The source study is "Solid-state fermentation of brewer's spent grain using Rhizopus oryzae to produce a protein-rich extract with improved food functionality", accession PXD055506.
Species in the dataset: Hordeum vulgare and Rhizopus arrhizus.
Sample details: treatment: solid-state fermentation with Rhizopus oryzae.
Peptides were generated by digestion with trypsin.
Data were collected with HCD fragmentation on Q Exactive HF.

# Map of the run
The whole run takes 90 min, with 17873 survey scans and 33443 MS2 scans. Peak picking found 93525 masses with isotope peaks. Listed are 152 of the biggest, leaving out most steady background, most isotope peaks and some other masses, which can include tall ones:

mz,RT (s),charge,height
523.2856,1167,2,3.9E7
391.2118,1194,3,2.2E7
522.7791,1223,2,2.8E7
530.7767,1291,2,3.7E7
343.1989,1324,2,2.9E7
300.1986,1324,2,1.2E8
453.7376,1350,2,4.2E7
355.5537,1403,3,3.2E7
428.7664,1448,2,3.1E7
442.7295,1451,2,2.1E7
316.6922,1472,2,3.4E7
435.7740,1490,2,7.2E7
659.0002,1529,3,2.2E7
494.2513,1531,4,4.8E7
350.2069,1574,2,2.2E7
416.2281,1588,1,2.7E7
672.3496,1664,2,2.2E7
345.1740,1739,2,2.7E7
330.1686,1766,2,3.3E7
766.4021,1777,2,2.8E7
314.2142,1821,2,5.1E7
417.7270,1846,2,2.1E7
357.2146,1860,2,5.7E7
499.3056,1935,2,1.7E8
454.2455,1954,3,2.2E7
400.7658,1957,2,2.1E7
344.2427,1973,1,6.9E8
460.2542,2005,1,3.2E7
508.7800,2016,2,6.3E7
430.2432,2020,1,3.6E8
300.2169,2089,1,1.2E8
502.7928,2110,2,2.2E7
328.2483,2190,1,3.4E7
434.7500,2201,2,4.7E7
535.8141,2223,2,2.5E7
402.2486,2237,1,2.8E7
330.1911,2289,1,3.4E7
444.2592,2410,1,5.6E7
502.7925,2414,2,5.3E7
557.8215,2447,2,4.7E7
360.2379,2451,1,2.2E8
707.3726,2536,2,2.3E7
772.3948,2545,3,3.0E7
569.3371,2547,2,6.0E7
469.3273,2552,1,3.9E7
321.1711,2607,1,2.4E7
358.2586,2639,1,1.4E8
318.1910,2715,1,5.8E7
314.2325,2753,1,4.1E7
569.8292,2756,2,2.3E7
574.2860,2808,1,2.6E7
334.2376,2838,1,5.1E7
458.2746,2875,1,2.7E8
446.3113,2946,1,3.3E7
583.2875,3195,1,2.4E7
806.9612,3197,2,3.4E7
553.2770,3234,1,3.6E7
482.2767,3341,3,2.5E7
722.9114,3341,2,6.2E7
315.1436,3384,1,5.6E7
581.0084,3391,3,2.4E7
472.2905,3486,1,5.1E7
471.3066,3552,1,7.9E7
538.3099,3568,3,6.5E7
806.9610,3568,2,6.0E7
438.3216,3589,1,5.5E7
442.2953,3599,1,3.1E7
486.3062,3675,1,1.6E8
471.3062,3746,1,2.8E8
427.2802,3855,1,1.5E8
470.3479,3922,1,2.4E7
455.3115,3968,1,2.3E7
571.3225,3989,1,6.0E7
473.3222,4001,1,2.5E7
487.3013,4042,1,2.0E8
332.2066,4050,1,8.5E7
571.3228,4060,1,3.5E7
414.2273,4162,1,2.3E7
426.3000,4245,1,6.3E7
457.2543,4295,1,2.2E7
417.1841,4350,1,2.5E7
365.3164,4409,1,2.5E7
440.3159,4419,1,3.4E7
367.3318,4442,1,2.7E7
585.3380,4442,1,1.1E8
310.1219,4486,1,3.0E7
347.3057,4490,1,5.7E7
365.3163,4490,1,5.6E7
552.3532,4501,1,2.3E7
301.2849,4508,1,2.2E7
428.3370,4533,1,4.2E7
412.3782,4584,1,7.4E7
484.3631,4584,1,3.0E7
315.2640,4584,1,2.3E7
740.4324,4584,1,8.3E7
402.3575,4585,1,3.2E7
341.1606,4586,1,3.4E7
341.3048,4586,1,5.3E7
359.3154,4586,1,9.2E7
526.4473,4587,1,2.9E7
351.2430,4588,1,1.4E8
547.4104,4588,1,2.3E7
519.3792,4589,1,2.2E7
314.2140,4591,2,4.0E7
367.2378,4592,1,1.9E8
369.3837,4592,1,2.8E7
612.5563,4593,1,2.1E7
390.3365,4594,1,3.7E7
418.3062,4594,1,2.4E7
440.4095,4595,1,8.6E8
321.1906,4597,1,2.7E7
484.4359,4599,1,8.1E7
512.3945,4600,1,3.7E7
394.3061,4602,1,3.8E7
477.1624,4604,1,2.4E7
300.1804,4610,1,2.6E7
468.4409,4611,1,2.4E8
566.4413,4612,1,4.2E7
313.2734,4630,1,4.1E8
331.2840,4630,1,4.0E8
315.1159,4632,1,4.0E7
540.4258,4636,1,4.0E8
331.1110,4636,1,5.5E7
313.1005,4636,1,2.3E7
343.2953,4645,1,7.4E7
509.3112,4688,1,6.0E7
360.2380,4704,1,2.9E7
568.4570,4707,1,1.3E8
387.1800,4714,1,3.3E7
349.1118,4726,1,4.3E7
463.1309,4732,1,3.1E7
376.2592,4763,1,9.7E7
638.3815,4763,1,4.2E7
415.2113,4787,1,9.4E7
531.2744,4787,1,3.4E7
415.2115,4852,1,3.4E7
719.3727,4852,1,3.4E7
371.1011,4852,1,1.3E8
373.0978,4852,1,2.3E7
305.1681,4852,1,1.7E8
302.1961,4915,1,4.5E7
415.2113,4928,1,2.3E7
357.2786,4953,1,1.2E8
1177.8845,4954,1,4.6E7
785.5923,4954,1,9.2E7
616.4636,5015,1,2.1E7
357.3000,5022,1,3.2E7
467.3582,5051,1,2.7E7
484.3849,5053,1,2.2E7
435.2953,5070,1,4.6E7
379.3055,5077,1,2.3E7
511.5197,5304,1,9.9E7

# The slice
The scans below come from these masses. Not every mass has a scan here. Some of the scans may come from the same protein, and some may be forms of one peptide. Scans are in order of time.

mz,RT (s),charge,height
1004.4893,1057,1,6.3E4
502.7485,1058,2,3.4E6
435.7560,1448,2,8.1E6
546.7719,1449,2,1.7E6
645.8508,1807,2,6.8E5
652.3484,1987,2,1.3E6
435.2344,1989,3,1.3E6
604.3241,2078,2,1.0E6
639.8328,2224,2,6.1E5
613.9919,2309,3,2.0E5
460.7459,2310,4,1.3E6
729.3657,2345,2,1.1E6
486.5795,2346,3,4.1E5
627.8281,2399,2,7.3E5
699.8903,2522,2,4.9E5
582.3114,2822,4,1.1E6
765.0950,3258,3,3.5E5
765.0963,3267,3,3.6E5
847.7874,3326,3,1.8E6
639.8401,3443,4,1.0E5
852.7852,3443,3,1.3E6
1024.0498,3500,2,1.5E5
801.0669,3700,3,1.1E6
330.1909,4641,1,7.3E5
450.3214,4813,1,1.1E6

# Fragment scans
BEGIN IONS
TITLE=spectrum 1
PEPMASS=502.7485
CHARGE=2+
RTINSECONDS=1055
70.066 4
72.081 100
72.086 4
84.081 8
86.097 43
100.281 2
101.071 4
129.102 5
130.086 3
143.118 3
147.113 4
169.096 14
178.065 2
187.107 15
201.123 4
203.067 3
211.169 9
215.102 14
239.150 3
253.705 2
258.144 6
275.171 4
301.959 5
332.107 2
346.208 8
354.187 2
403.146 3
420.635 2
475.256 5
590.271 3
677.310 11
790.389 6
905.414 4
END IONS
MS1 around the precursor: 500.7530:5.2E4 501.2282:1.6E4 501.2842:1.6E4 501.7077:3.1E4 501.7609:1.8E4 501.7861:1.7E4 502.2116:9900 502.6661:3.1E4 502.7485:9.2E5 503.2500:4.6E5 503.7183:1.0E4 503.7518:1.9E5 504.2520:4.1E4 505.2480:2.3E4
Plausible peptides: {"VDLSDEAQK": "99%"}
Source protein: Elongation factor 1-gamma 2 (LOC123411776, M0WF40, Hordeum vulgare)
Fragment ions: 72.081 -> immonium V, 86.097 -> immonium L/I, 187.107 -> a2, 215.102 -> b2, 677.310 -> y6, 346.208 -> y3, 84.081 -> immonium K-17, 258.144 -> y2-17, 790.389 -> y7, 129.102 -> y1-18, 475.256 -> y4, 101.071 -> immonium Q, 201.123 -> int. LS, 905.414 -> y8, 275.171 -> y2, 147.113 -> y1, 590.271 -> y5, 403.146 -> int. SDEA, 130.086 -> y1-17, 203.067 -> int. SD, 332.107 -> int. SDE

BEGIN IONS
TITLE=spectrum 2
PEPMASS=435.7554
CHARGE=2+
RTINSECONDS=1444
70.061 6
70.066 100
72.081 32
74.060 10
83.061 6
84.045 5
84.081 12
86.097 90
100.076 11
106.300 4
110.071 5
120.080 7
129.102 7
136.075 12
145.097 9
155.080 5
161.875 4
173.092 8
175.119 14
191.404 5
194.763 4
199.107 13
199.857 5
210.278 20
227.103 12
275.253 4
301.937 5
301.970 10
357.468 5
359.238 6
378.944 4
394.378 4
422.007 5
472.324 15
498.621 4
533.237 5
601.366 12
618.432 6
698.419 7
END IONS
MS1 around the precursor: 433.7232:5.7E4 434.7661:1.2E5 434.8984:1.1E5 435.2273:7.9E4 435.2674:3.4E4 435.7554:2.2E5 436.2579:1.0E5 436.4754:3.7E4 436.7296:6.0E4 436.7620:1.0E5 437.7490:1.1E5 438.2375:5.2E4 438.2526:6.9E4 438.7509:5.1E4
Plausible peptides: {"ATPELLAR": "98%"}
Source protein: Malate synthase (LOC123427059, A0A8I6X558, Hordeum vulgare)
Fragment ions: 70.066 -> immonium P, 86.097 -> immonium L/I, 472.324 -> y4, 175.119 -> y1, 199.107 -> int. TP, 227.103 -> int. PE, 601.366 -> y5, 74.060 -> immonium T, 145.097 -> a2, 173.092 -> b2, 698.419 -> y6, 359.238 -> y3, 155.080 -> b2-18, 84.045 -> immonium E-18

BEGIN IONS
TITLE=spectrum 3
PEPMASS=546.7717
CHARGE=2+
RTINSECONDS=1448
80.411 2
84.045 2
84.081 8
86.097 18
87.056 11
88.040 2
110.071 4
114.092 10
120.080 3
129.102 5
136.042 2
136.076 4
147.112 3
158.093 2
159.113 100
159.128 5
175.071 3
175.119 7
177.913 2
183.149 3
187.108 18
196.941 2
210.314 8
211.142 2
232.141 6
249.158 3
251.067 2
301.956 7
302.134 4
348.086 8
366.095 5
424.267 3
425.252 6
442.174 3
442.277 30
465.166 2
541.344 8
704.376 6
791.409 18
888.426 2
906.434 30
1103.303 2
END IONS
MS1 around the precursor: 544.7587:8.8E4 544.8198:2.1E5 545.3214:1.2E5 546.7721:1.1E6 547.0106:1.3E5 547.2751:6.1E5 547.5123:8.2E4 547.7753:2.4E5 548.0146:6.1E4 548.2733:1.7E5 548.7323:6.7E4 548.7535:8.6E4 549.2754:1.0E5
Plausible peptides: {"SVDSM(diox)VPIGR": "90%"}
Source protein: ATP synthase subunit alpha (G6F64_003234, A0A9P6XFD3, Rhizopus oryzae)
Fragment ions: 159.113 -> a2, 442.277 -> y4, 906.434 -> y8, 187.108 -> b2, 86.097 -> immonium L/I, 791.409 -> y7, 348.086 -> int. DSM(diox)-18, 541.344 -> y5, 175.119 -> y1, 704.376 -> y6, 232.141 -> y2, 425.252 -> y4-17, 366.095 -> int. DSM(diox), 302.134 -> b3, 183.149 -> int. PI-28, 424.267 -> y4-18, 251.067 -> int. SM(diox), 465.166 -> int. VDSM(diox), 88.040 -> immonium D, 211.142 -> int. PI, 158.093 -> y1-17, 888.426 -> y8-18

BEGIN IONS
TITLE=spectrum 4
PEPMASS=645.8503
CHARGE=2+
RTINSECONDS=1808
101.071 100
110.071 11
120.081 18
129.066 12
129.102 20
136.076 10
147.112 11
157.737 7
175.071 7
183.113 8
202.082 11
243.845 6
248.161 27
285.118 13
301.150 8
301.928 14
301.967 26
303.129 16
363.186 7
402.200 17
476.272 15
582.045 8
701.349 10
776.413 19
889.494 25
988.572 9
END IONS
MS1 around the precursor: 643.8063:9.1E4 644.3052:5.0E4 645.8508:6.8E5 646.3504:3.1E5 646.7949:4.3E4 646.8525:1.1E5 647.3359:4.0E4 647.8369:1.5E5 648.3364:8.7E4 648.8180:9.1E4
Plausible peptides: {"SSQVISNVLDTK": "99%"}
Source protein: 40S ribosomal protein S18 (G6F51_000310, A0A9P7C3E3, Rhizopus oryzae)
Fragment ions: 101.071 -> immonium Q, 248.161 -> y2, 889.494 -> y8, 129.102 -> y1-18, 776.413 -> y7, 402.200 -> b4, 303.129 -> b3, 476.272 -> y4, 285.118 -> b3-18, 147.112 -> y1, 988.572 -> y9, 301.150 -> int. SNV, 363.186 -> y3, 175.071 -> b2

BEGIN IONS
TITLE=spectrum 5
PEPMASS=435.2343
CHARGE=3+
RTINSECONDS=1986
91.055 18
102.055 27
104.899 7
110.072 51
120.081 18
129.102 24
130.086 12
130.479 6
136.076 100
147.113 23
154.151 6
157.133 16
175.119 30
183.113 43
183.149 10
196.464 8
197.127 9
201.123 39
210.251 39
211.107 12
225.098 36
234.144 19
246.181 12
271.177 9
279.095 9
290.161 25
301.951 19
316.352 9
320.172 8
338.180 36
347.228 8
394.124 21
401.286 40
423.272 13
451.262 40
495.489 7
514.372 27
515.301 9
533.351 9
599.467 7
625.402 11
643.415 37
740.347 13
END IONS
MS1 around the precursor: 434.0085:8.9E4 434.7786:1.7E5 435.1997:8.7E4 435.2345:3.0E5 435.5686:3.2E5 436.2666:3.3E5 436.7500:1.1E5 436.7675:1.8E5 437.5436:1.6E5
Plausible peptides: {"HSLIIYDDLSK": "99%"}
Source protein: ATP synthase subunit alpha (G6F64_003234, A0A9P6XFD3, Rhizopus oryzae)
Fragment ions: 136.076 -> immonium Y, 110.072 -> immonium H, 451.262 -> b4, 338.180 -> b3, 225.098 -> b2, 129.102 -> y1-18, 147.113 -> y1, 394.124 -> int. YDD, 234.144 -> y2, 423.272 -> a4, 740.347 -> y6, 130.086 -> y1-17, 320.172 -> b3-18, 347.228 -> y3

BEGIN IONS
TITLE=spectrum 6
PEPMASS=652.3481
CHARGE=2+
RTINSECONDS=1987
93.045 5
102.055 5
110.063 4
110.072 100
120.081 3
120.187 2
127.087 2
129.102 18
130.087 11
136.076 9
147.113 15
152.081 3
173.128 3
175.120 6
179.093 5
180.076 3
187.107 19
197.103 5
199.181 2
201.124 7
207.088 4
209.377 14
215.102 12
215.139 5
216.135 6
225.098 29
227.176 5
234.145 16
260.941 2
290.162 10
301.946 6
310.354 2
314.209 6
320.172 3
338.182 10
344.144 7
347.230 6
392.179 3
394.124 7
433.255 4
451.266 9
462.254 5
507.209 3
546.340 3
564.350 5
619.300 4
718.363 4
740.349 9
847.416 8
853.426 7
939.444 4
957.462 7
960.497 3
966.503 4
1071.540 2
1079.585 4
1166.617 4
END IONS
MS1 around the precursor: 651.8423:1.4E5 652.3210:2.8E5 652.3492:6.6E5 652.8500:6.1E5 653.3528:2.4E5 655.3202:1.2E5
Same neutral mass as scan 5, at another charge and at about the same time. Recurring here: that scan's b2, b3, b4, y1, y2, y3 and y6.
Plausible peptides: {"HSLIIYDDLSK": "99%"}
Source protein: ATP synthase subunit alpha (G6F64_003234, A0A9P6XFD3, Rhizopus oryzae)
Fragment ions: 110.072 -> immonium H, 225.098 -> b2, 129.102 -> y1-18, 234.145 -> y2, 147.113 -> y1, 130.087 -> y1-17, 338.182 -> b3, 740.349 -> y6, 451.266 -> b4, 136.076 -> immonium Y, 957.462 -> b8, 394.124 -> int. YDD, 201.124 -> int. SL, 853.426 -> y7, 344.144 -> int. DDL, 314.209 -> int. SLI, 347.230 -> y3, 216.135 -> y2-18, 197.103 -> a2, 462.254 -> y4, 227.176 -> int. LI, 564.350 -> b5, 1079.585 -> y9, 1166.617 -> y10, 433.255 -> b4-18, 207.088 -> b2-18, 966.503 -> y8, 939.444 -> b8-18, 173.128 -> int. SL-28, 507.209 -> int. IYDD, 546.340 -> b5-18, 392.179 -> int. IYD, 320.172 -> b3-18, 199.181 -> int. LI-28

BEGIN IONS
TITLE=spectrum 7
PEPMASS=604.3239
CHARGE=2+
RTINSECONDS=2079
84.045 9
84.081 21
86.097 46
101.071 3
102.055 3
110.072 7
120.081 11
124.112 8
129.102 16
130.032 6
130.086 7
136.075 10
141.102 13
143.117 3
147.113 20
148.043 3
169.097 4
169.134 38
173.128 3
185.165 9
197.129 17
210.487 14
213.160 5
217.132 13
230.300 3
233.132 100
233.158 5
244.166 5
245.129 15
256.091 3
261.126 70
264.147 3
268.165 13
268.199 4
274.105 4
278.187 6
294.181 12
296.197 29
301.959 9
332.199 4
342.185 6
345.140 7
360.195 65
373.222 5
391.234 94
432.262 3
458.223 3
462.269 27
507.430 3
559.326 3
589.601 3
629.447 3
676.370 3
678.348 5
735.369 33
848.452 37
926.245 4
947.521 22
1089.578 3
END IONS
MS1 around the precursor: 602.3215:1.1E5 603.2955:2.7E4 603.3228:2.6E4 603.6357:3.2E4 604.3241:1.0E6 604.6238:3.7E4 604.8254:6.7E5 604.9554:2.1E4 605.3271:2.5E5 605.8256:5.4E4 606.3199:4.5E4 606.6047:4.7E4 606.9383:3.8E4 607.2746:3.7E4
Plausible peptides: {"M(ox)LVIGSEAPFK": "99%"}
Source protein: Elongation factor 1-gamma 2 (LOC123411776, M0WF40, Hordeum vulgare)
Fragment ions: 233.132 -> a2, 391.234 -> y3, 261.126 -> b2, 360.195 -> b3, 86.097 -> immonium L/I, 848.452 -> y8, 735.369 -> y7, 296.197 -> b3-64, 462.269 -> y4, 947.521 -> y9, 84.081 -> immonium K-17, 147.113 -> y1, 197.129 -> b2-64, 129.102 -> y1-18, 245.129 -> int. PF, 217.132 -> int. PF-28, 141.102 -> int. AP-28, 294.181 -> y2, 120.081 -> immonium F, 185.165 -> int. LV-28, 84.045 -> immonium E-18, 130.086 -> y1-17, 345.140 -> int. GSEA, 342.185 -> b3-18, 373.222 -> y3-18, 678.348 -> y6, 213.160 -> int. LV, 169.097 -> int. AP, 274.105 -> int. GSE, 332.199 -> a3, 102.055 -> immonium E, 256.091 -> int. GSE-18

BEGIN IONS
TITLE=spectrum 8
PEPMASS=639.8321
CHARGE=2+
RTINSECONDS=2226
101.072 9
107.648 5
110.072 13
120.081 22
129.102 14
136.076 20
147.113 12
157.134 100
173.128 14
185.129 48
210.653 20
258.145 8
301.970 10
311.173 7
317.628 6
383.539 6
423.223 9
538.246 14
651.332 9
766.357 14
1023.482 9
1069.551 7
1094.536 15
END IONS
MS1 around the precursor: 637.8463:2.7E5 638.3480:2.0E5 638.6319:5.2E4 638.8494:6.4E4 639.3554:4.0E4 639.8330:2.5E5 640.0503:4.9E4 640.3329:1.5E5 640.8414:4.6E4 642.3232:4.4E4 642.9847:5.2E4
Plausible peptides: {"ALAGTVDIDFEK": "99%"}
Source protein: Aconitate hydratase (LOC123403956, A0A8I6Z530, Hordeum vulgare)
Fragment ions: 157.134 -> a2, 185.129 -> b2, 120.081 -> immonium F, 1094.536 -> y10, 766.357 -> y6, 129.102 -> y1-18, 538.246 -> y4, 147.113 -> y1, 1023.482 -> y9, 651.332 -> y5, 423.223 -> y3, 258.145 -> y2-18

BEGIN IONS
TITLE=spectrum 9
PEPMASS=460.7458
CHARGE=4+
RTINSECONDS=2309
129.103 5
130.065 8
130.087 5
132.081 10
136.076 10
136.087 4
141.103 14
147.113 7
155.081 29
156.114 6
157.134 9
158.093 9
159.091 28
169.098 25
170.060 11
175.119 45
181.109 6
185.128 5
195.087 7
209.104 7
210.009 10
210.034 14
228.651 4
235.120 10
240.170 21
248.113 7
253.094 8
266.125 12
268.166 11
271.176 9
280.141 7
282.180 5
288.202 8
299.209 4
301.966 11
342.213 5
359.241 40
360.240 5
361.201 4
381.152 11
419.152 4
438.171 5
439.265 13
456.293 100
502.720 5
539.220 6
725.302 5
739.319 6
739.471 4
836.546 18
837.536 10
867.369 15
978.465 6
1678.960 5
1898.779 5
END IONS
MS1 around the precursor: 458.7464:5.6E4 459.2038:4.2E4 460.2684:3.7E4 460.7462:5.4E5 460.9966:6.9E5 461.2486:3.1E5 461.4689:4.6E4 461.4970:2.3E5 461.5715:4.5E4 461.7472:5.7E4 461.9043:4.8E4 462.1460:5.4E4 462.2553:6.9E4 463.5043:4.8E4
Plausible peptides: {"AGHDGTWAAHPGLIPAIR": "99%"}
Source protein: Malate synthase (LOC123427059, A0A8I6X558, Hordeum vulgare)
Fragment ions: 456.293 -> y4, 175.119 -> y1, 359.241 -> y3, 155.081 -> int. PG, 159.091 -> immonium W, 169.098 -> int. PA, 836.546 -> y8, 867.369 -> b9, 141.103 -> int. PA-28, 439.265 -> y4-17, 266.125 -> b3, 268.166 -> int. PGL, 381.152 -> b4, 235.120 -> int. HP, 158.093 -> y1-17, 271.176 -> y2-17, 157.134 -> int. AI-28, 288.202 -> y2, 253.094 -> int. HD, 280.141 -> int. AAH, 209.104 -> int. AH, 248.113 -> b3-18, 195.087 -> int. GH, 539.220 -> b6, 181.109 -> int. AH-28, 185.128 -> int. AI, 342.213 -> y3-17, 282.180 -> int. IPA, 502.720 -> b10(2+), 438.171 -> b5, 725.302 -> b7, 739.471 -> y7, 228.651 -> y4(2+)

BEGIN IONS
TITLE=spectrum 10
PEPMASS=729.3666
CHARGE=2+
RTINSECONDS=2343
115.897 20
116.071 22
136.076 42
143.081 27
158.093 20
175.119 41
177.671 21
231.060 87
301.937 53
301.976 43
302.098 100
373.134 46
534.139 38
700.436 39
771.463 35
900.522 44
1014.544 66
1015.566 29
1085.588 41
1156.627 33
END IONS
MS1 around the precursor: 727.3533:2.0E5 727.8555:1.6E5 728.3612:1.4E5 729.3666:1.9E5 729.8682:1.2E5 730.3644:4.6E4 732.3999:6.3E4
Plausible peptides: {"DDAAANEAALELVR": "99%"}
Source protein: Malate synthase (LOC123427059, A0A8I6X558, Hordeum vulgare)
Fragment ions: 302.098 -> b3, 231.060 -> b2, 1014.544 -> y9, 373.134 -> b4, 900.522 -> y8, 175.119 -> y1, 1085.588 -> y10, 700.436 -> y6, 771.463 -> y7, 1156.627 -> y11, 143.081 -> int. AA, 158.093 -> y1-17

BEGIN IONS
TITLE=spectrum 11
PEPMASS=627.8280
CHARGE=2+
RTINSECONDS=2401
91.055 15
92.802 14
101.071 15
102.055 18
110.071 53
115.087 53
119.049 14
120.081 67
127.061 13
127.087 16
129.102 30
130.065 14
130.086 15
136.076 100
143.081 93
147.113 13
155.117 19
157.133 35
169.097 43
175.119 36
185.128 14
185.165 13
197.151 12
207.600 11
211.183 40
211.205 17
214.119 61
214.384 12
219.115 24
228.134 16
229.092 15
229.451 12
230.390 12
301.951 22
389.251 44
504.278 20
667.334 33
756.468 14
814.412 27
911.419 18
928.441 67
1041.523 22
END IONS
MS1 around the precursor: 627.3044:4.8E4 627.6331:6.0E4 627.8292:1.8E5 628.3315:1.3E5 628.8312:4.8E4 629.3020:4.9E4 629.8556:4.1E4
Plausible peptides: {"AAALNFYDTLR": "99%"}
Source protein: Uncharacterized protein (LOC123430214, A0A8I7B647, Hordeum vulgare)
Fragment ions: 136.076 -> immonium Y, 143.081 -> b2, 120.081 -> immonium F, 214.119 -> b3, 115.087 -> a2, 389.251 -> y3, 175.119 -> y1, 157.133 -> int. AL-28, 667.334 -> y5, 814.412 -> y6, 504.278 -> y4, 911.419 -> y7-17, 228.134 -> int. LN, 185.128 -> int. AL

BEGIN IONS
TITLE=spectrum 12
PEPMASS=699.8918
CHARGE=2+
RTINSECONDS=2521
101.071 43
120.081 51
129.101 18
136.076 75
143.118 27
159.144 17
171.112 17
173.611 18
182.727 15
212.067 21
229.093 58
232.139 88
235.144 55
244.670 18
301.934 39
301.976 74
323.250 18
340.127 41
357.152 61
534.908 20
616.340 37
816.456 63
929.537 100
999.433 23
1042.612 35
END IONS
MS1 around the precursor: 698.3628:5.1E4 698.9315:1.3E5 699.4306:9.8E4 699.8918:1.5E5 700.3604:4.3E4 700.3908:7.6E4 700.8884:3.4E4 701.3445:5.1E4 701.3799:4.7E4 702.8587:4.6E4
Plausible peptides: {"NNQILSLGLVDGR": "99%"}
Source protein: 5-methyltetrahydropteroyltriglutamate--homocysteine S-methyltransferase (G6F51_003186, A0A9P7CEN1, Rhizopus oryzae)
Fragment ions: 929.537 -> y9, 232.139 -> y2, 816.456 -> y8, 357.152 -> b3, 229.093 -> b2, 101.071 -> immonium Q, 340.127 -> b3-17, 616.340 -> y6, 1042.612 -> y10, 143.118 -> int. LG-28, 212.067 -> b2-17, 171.112 -> int. LG

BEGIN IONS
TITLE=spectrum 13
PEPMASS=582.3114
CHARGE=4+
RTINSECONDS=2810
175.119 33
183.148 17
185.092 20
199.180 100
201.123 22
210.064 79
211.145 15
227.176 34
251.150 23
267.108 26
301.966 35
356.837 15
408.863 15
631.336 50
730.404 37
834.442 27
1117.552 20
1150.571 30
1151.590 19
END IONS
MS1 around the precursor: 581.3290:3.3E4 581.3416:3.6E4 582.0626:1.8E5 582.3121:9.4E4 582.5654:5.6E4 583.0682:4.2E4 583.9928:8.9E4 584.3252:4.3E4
Plausible peptides: {"LLDPPLHEFLPEGHVEDIVR with an M+1 precursor": "90%"}
Source protein: Pyruvate, phosphate dikinase (LOC123441591, F2DCE3, Hordeum vulgare)
Fragment ions: 199.180 -> a2, 631.336 -> y5, 730.404 -> y6, 227.176 -> b2, 175.119 -> y1, 1150.571 -> y10, 267.108 -> int. HE, 251.150 -> int. LH, 183.148 -> int. PL-28, 211.145 -> int. PL

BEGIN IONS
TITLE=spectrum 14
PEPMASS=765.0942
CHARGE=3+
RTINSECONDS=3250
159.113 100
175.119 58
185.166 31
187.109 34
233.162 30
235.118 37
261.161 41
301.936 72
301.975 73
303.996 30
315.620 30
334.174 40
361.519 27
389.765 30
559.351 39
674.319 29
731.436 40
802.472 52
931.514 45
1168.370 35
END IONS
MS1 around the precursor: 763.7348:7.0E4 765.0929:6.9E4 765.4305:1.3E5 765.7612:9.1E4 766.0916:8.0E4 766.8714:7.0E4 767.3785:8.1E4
Plausible peptides: {"SVFLQPHQIAQLEATASIALR": "90%"}
Source protein: B hordein (Q2XQF1, Hordeum vulgare)
Fragment ions: 159.113 -> a2, 175.119 -> y1, 802.472 -> y8, 931.514 -> y9, 731.436 -> y7, 334.174 -> b3, 559.351 -> y5, 235.118 -> int. PH, 187.109 -> b2

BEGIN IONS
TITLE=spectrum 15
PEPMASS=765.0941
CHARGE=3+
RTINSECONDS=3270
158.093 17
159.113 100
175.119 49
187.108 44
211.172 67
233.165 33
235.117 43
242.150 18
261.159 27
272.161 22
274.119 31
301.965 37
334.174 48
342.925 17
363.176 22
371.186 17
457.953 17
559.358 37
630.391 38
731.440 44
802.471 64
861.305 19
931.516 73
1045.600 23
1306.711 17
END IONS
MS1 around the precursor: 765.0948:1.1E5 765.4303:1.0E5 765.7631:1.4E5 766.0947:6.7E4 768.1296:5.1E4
Same precursor as scan 14 and at about the same time. Shared peaks include that scan's b2, b3, y1, y5, y7, y8 and y9.
Plausible peptides: {"SVFLQPHQIAQLEATASIALR": "90%"}
Source protein: B hordein (Q2XQF1, Hordeum vulgare)
Fragment ions: 159.113 -> a2, 931.516 -> y9, 802.471 -> y8, 175.119 -> y1, 334.174 -> b3, 187.108 -> b2, 731.440 -> y7, 235.117 -> int. PH, 630.391 -> y6, 559.358 -> y5, 233.165 -> int. FL-28, 261.159 -> int. FL, 363.176 -> int. QPH, 272.161 -> int. ASI, 242.150 -> int. LQ, 158.093 -> y1-17

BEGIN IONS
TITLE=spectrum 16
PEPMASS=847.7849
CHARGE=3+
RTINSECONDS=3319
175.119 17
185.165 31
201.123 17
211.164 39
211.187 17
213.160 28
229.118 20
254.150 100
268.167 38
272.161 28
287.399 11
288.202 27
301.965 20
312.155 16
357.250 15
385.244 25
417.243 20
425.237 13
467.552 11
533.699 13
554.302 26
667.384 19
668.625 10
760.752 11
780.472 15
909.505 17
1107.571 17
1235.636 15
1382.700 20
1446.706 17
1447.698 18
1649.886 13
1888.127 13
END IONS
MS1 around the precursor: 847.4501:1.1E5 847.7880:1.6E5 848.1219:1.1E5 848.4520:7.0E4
Plausible peptides: {"ATVLVETLPAVFQM(ox)DEILHELR with an M+1 precursor": "90%"}
Source protein: Malate synthase (LOC123427059, A0A8I6X558, Hordeum vulgare)
Fragment ions: 254.150 -> b3-18, 268.167 -> int. PAV, 185.165 -> int. VL-28, 272.161 -> b3, 213.160 -> int. VL, 288.202 -> y2, 554.302 -> y4, 385.244 -> b4, 229.118 -> int. VE, 1382.700 -> y11-64, 417.243 -> y3, 667.384 -> y5, 1447.698 -> y11+i, 201.123 -> int. TV, 1446.706 -> y11, 175.119 -> y1, 909.505 -> y7, 1107.571 -> y9-64, 357.250 -> a4, 1235.636 -> y10-64, 780.472 -> y6

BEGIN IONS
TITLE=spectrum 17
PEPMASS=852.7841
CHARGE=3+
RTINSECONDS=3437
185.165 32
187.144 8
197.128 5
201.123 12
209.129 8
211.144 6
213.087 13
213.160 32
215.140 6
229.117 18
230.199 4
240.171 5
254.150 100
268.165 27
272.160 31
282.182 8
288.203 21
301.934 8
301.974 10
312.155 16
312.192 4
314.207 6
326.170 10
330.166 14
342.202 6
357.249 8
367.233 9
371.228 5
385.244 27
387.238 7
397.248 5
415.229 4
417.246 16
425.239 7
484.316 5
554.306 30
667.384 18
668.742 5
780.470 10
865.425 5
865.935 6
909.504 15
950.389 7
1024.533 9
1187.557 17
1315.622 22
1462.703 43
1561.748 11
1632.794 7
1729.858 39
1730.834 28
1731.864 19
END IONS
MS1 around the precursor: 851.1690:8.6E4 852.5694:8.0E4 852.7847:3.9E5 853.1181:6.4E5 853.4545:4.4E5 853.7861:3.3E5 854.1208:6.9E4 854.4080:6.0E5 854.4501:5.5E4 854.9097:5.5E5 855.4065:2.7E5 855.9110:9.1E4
Plausible peptides: {"ATVLVETLPAVFQM(diox)DEILHELR": "90%"}
Source protein: Malate synthase (LOC123427059, A0A8I6X558, Hordeum vulgare)
Fragment ions: 254.150 -> b3-18, 1462.703 -> y11, 1729.858 -> y14, 213.160 -> int. VL, 185.165 -> int. VL-28, 272.160 -> b3, 554.306 -> y4, 268.165 -> int. PAV, 385.244 -> b4, 1315.622 -> y10, 288.203 -> y2, 667.384 -> y5, 229.117 -> int. VE, 1187.557 -> y9, 312.155 -> int. VET-18, 417.246 -> y3, 909.504 -> y7, 330.166 -> int. VET, 201.123 -> int. TV, 1561.748 -> y12, 780.470 -> y6, 367.233 -> b4-18, 1024.533 -> y8, 209.129 -> y3(2+), 357.249 -> a4, 282.182 -> int. LPA, 187.144 -> int. TL-28, 1632.794 -> y13, 215.140 -> int. TL, 211.144 -> int. LP, 314.207 -> int. TVL, 342.202 -> int. LVE, 484.316 -> b5, 865.425 -> y14(2+), 197.128 -> int. TL-18, 312.192 -> int. TLP

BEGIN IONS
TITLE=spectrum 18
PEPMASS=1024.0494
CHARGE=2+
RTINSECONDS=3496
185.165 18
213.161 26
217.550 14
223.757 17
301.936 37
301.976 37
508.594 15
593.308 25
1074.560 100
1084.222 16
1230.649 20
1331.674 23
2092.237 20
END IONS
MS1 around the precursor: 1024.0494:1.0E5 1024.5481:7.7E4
Plausible peptides: {"VLLQDFTGVPAVVDLAAM(diox)R": "35%", "something else": "65%"}
Source protein: Aconitate hydratase (LOC123403956, A0A8I6Z530, Hordeum vulgare), if the peptide is right
Fragment ions: 1074.560 -> y10, 213.161 -> b2, 593.308 -> y5, 1230.649 -> y12, 185.165 -> a2

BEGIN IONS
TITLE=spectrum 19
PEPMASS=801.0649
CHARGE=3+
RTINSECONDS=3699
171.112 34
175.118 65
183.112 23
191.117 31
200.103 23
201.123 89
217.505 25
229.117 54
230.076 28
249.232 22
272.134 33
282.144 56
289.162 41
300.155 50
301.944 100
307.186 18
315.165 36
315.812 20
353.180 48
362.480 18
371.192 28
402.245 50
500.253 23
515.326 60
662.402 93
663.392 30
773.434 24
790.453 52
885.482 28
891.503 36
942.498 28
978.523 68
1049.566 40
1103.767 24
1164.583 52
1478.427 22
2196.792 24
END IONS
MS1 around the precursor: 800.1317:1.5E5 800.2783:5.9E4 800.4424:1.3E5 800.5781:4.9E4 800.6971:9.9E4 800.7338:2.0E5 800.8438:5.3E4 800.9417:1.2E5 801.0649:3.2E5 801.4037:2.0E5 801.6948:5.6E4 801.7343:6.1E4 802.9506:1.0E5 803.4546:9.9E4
Plausible peptides: {"EVAAFAQFGSDLDASTQFLLNR with an M+1 precursor": "95%"}
Source protein: ATP synthase subunit alpha (G6F64_003234, A0A9P6XFD3, Rhizopus oryzae)
Fragment ions: 662.402 -> y5, 201.123 -> a2, 978.523 -> y8, 175.118 -> y1, 515.326 -> y4, 282.144 -> b3-18, 229.117 -> b2, 790.453 -> y6, 402.245 -> y3, 300.155 -> b3, 353.180 -> b4-18, 289.162 -> y2, 1049.566 -> y9, 891.503 -> y7, 171.112 -> int. VA, 272.134 -> y2-17, 371.192 -> b4, 773.434 -> y6-17, 200.103 -> int. AQ, 500.253 -> b5-18

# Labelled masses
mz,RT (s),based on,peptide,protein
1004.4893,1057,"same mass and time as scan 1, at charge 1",VDLSDEAQK,Elongation factor 1-gamma 2 (M0WF40)
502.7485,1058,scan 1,VDLSDEAQK,Elongation factor 1-gamma 2 (M0WF40)
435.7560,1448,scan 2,ATPELLAR,Malate synthase (A0A8I6X558)
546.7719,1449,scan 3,SVDSM(diox)VPIGR,ATP synthase subunit alpha (A0A9P6XFD3)
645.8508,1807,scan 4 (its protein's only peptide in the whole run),SSQVISNVLDTK,40S ribosomal protein S18 (A0A9P7C3E3) (rests on one peptide)
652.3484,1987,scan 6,HSLIIYDDLSK,ATP synthase subunit alpha (A0A9P6XFD3)
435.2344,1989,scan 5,HSLIIYDDLSK,ATP synthase subunit alpha (A0A9P6XFD3)
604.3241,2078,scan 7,M(ox)LVIGSEAPFK,Elongation factor 1-gamma 2 (M0WF40)
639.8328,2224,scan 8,ALAGTVDIDFEK,Aconitate hydratase (A0A8I6Z530)
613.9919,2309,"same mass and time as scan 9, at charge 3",AGHDGTWAAHPGLIPAIR,Malate synthase (A0A8I6X558)
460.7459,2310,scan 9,AGHDGTWAAHPGLIPAIR,Malate synthase (A0A8I6X558)
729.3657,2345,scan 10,DDAAANEAALELVR,Malate synthase (A0A8I6X558)
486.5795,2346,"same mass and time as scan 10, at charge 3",DDAAANEAALELVR,Malate synthase (A0A8I6X558)
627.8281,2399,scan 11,AAALNFYDTLR,Uncharacterized protein (A0A8I7B647)
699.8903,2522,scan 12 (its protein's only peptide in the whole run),NNQILSLGLVDGR,5-methyltetrahydropteroyltriglutamate--homocysteine S-methyltransferase (A0A9P7CEN1) (rests on one peptide)
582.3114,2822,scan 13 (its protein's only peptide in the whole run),LLDPPLHEFLPEGHVEDIVR with an M+1 precursor,"Pyruvate, phosphate dikinase (F2DCE3) (rests on one peptide)"
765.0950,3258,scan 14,SVFLQPHQIAQLEATASIALR,B hordein (Q2XQF1)
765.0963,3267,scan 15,SVFLQPHQIAQLEATASIALR,B hordein (Q2XQF1)
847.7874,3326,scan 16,ATVLVETLPAVFQM(ox)DEILHELR with an M+1 precursor,Malate synthase (A0A8I6X558)
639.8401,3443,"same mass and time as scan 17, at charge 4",ATVLVETLPAVFQM(diox)DEILHELR,Malate synthase (A0A8I6X558)
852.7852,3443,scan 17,ATVLVETLPAVFQM(diox)DEILHELR,Malate synthase (A0A8I6X558)
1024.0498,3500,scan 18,VLLQDFTGVPAVVDLAAM(diox)R (only a guess),"Aconitate hydratase (A0A8I6Z530), if the peptide is right"
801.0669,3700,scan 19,EVAAFAQFGSDLDASTQFLLNR with an M+1 precursor,ATP synthase subunit alpha (A0A9P6XFD3)
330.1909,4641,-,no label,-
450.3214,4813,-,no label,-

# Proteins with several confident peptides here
- Scans 1 and 7: 2 peptides of Elongation factor 1-gamma 2 (LOC123411776, M0WF40, Hordeum vulgare). These scans cover residues 339-349 and 380-388 of its 413 residues.
- Scans 2, 9, 10, 16 and 17: 4 peptides of Malate synthase (LOC123427059, A0A8I6X558, Hordeum vulgare). These scans cover residues 261-282, 354-367, 376-393 and 493-500 of its 563 residues.
- Scans 3, 5, 6 and 19: 3 peptides of ATP synthase subunit alpha (G6F64_003234, A0A9P6XFD3, Rhizopus oryzae). These scans cover residues 190-199, 301-311 and 437-458 of its 547 residues.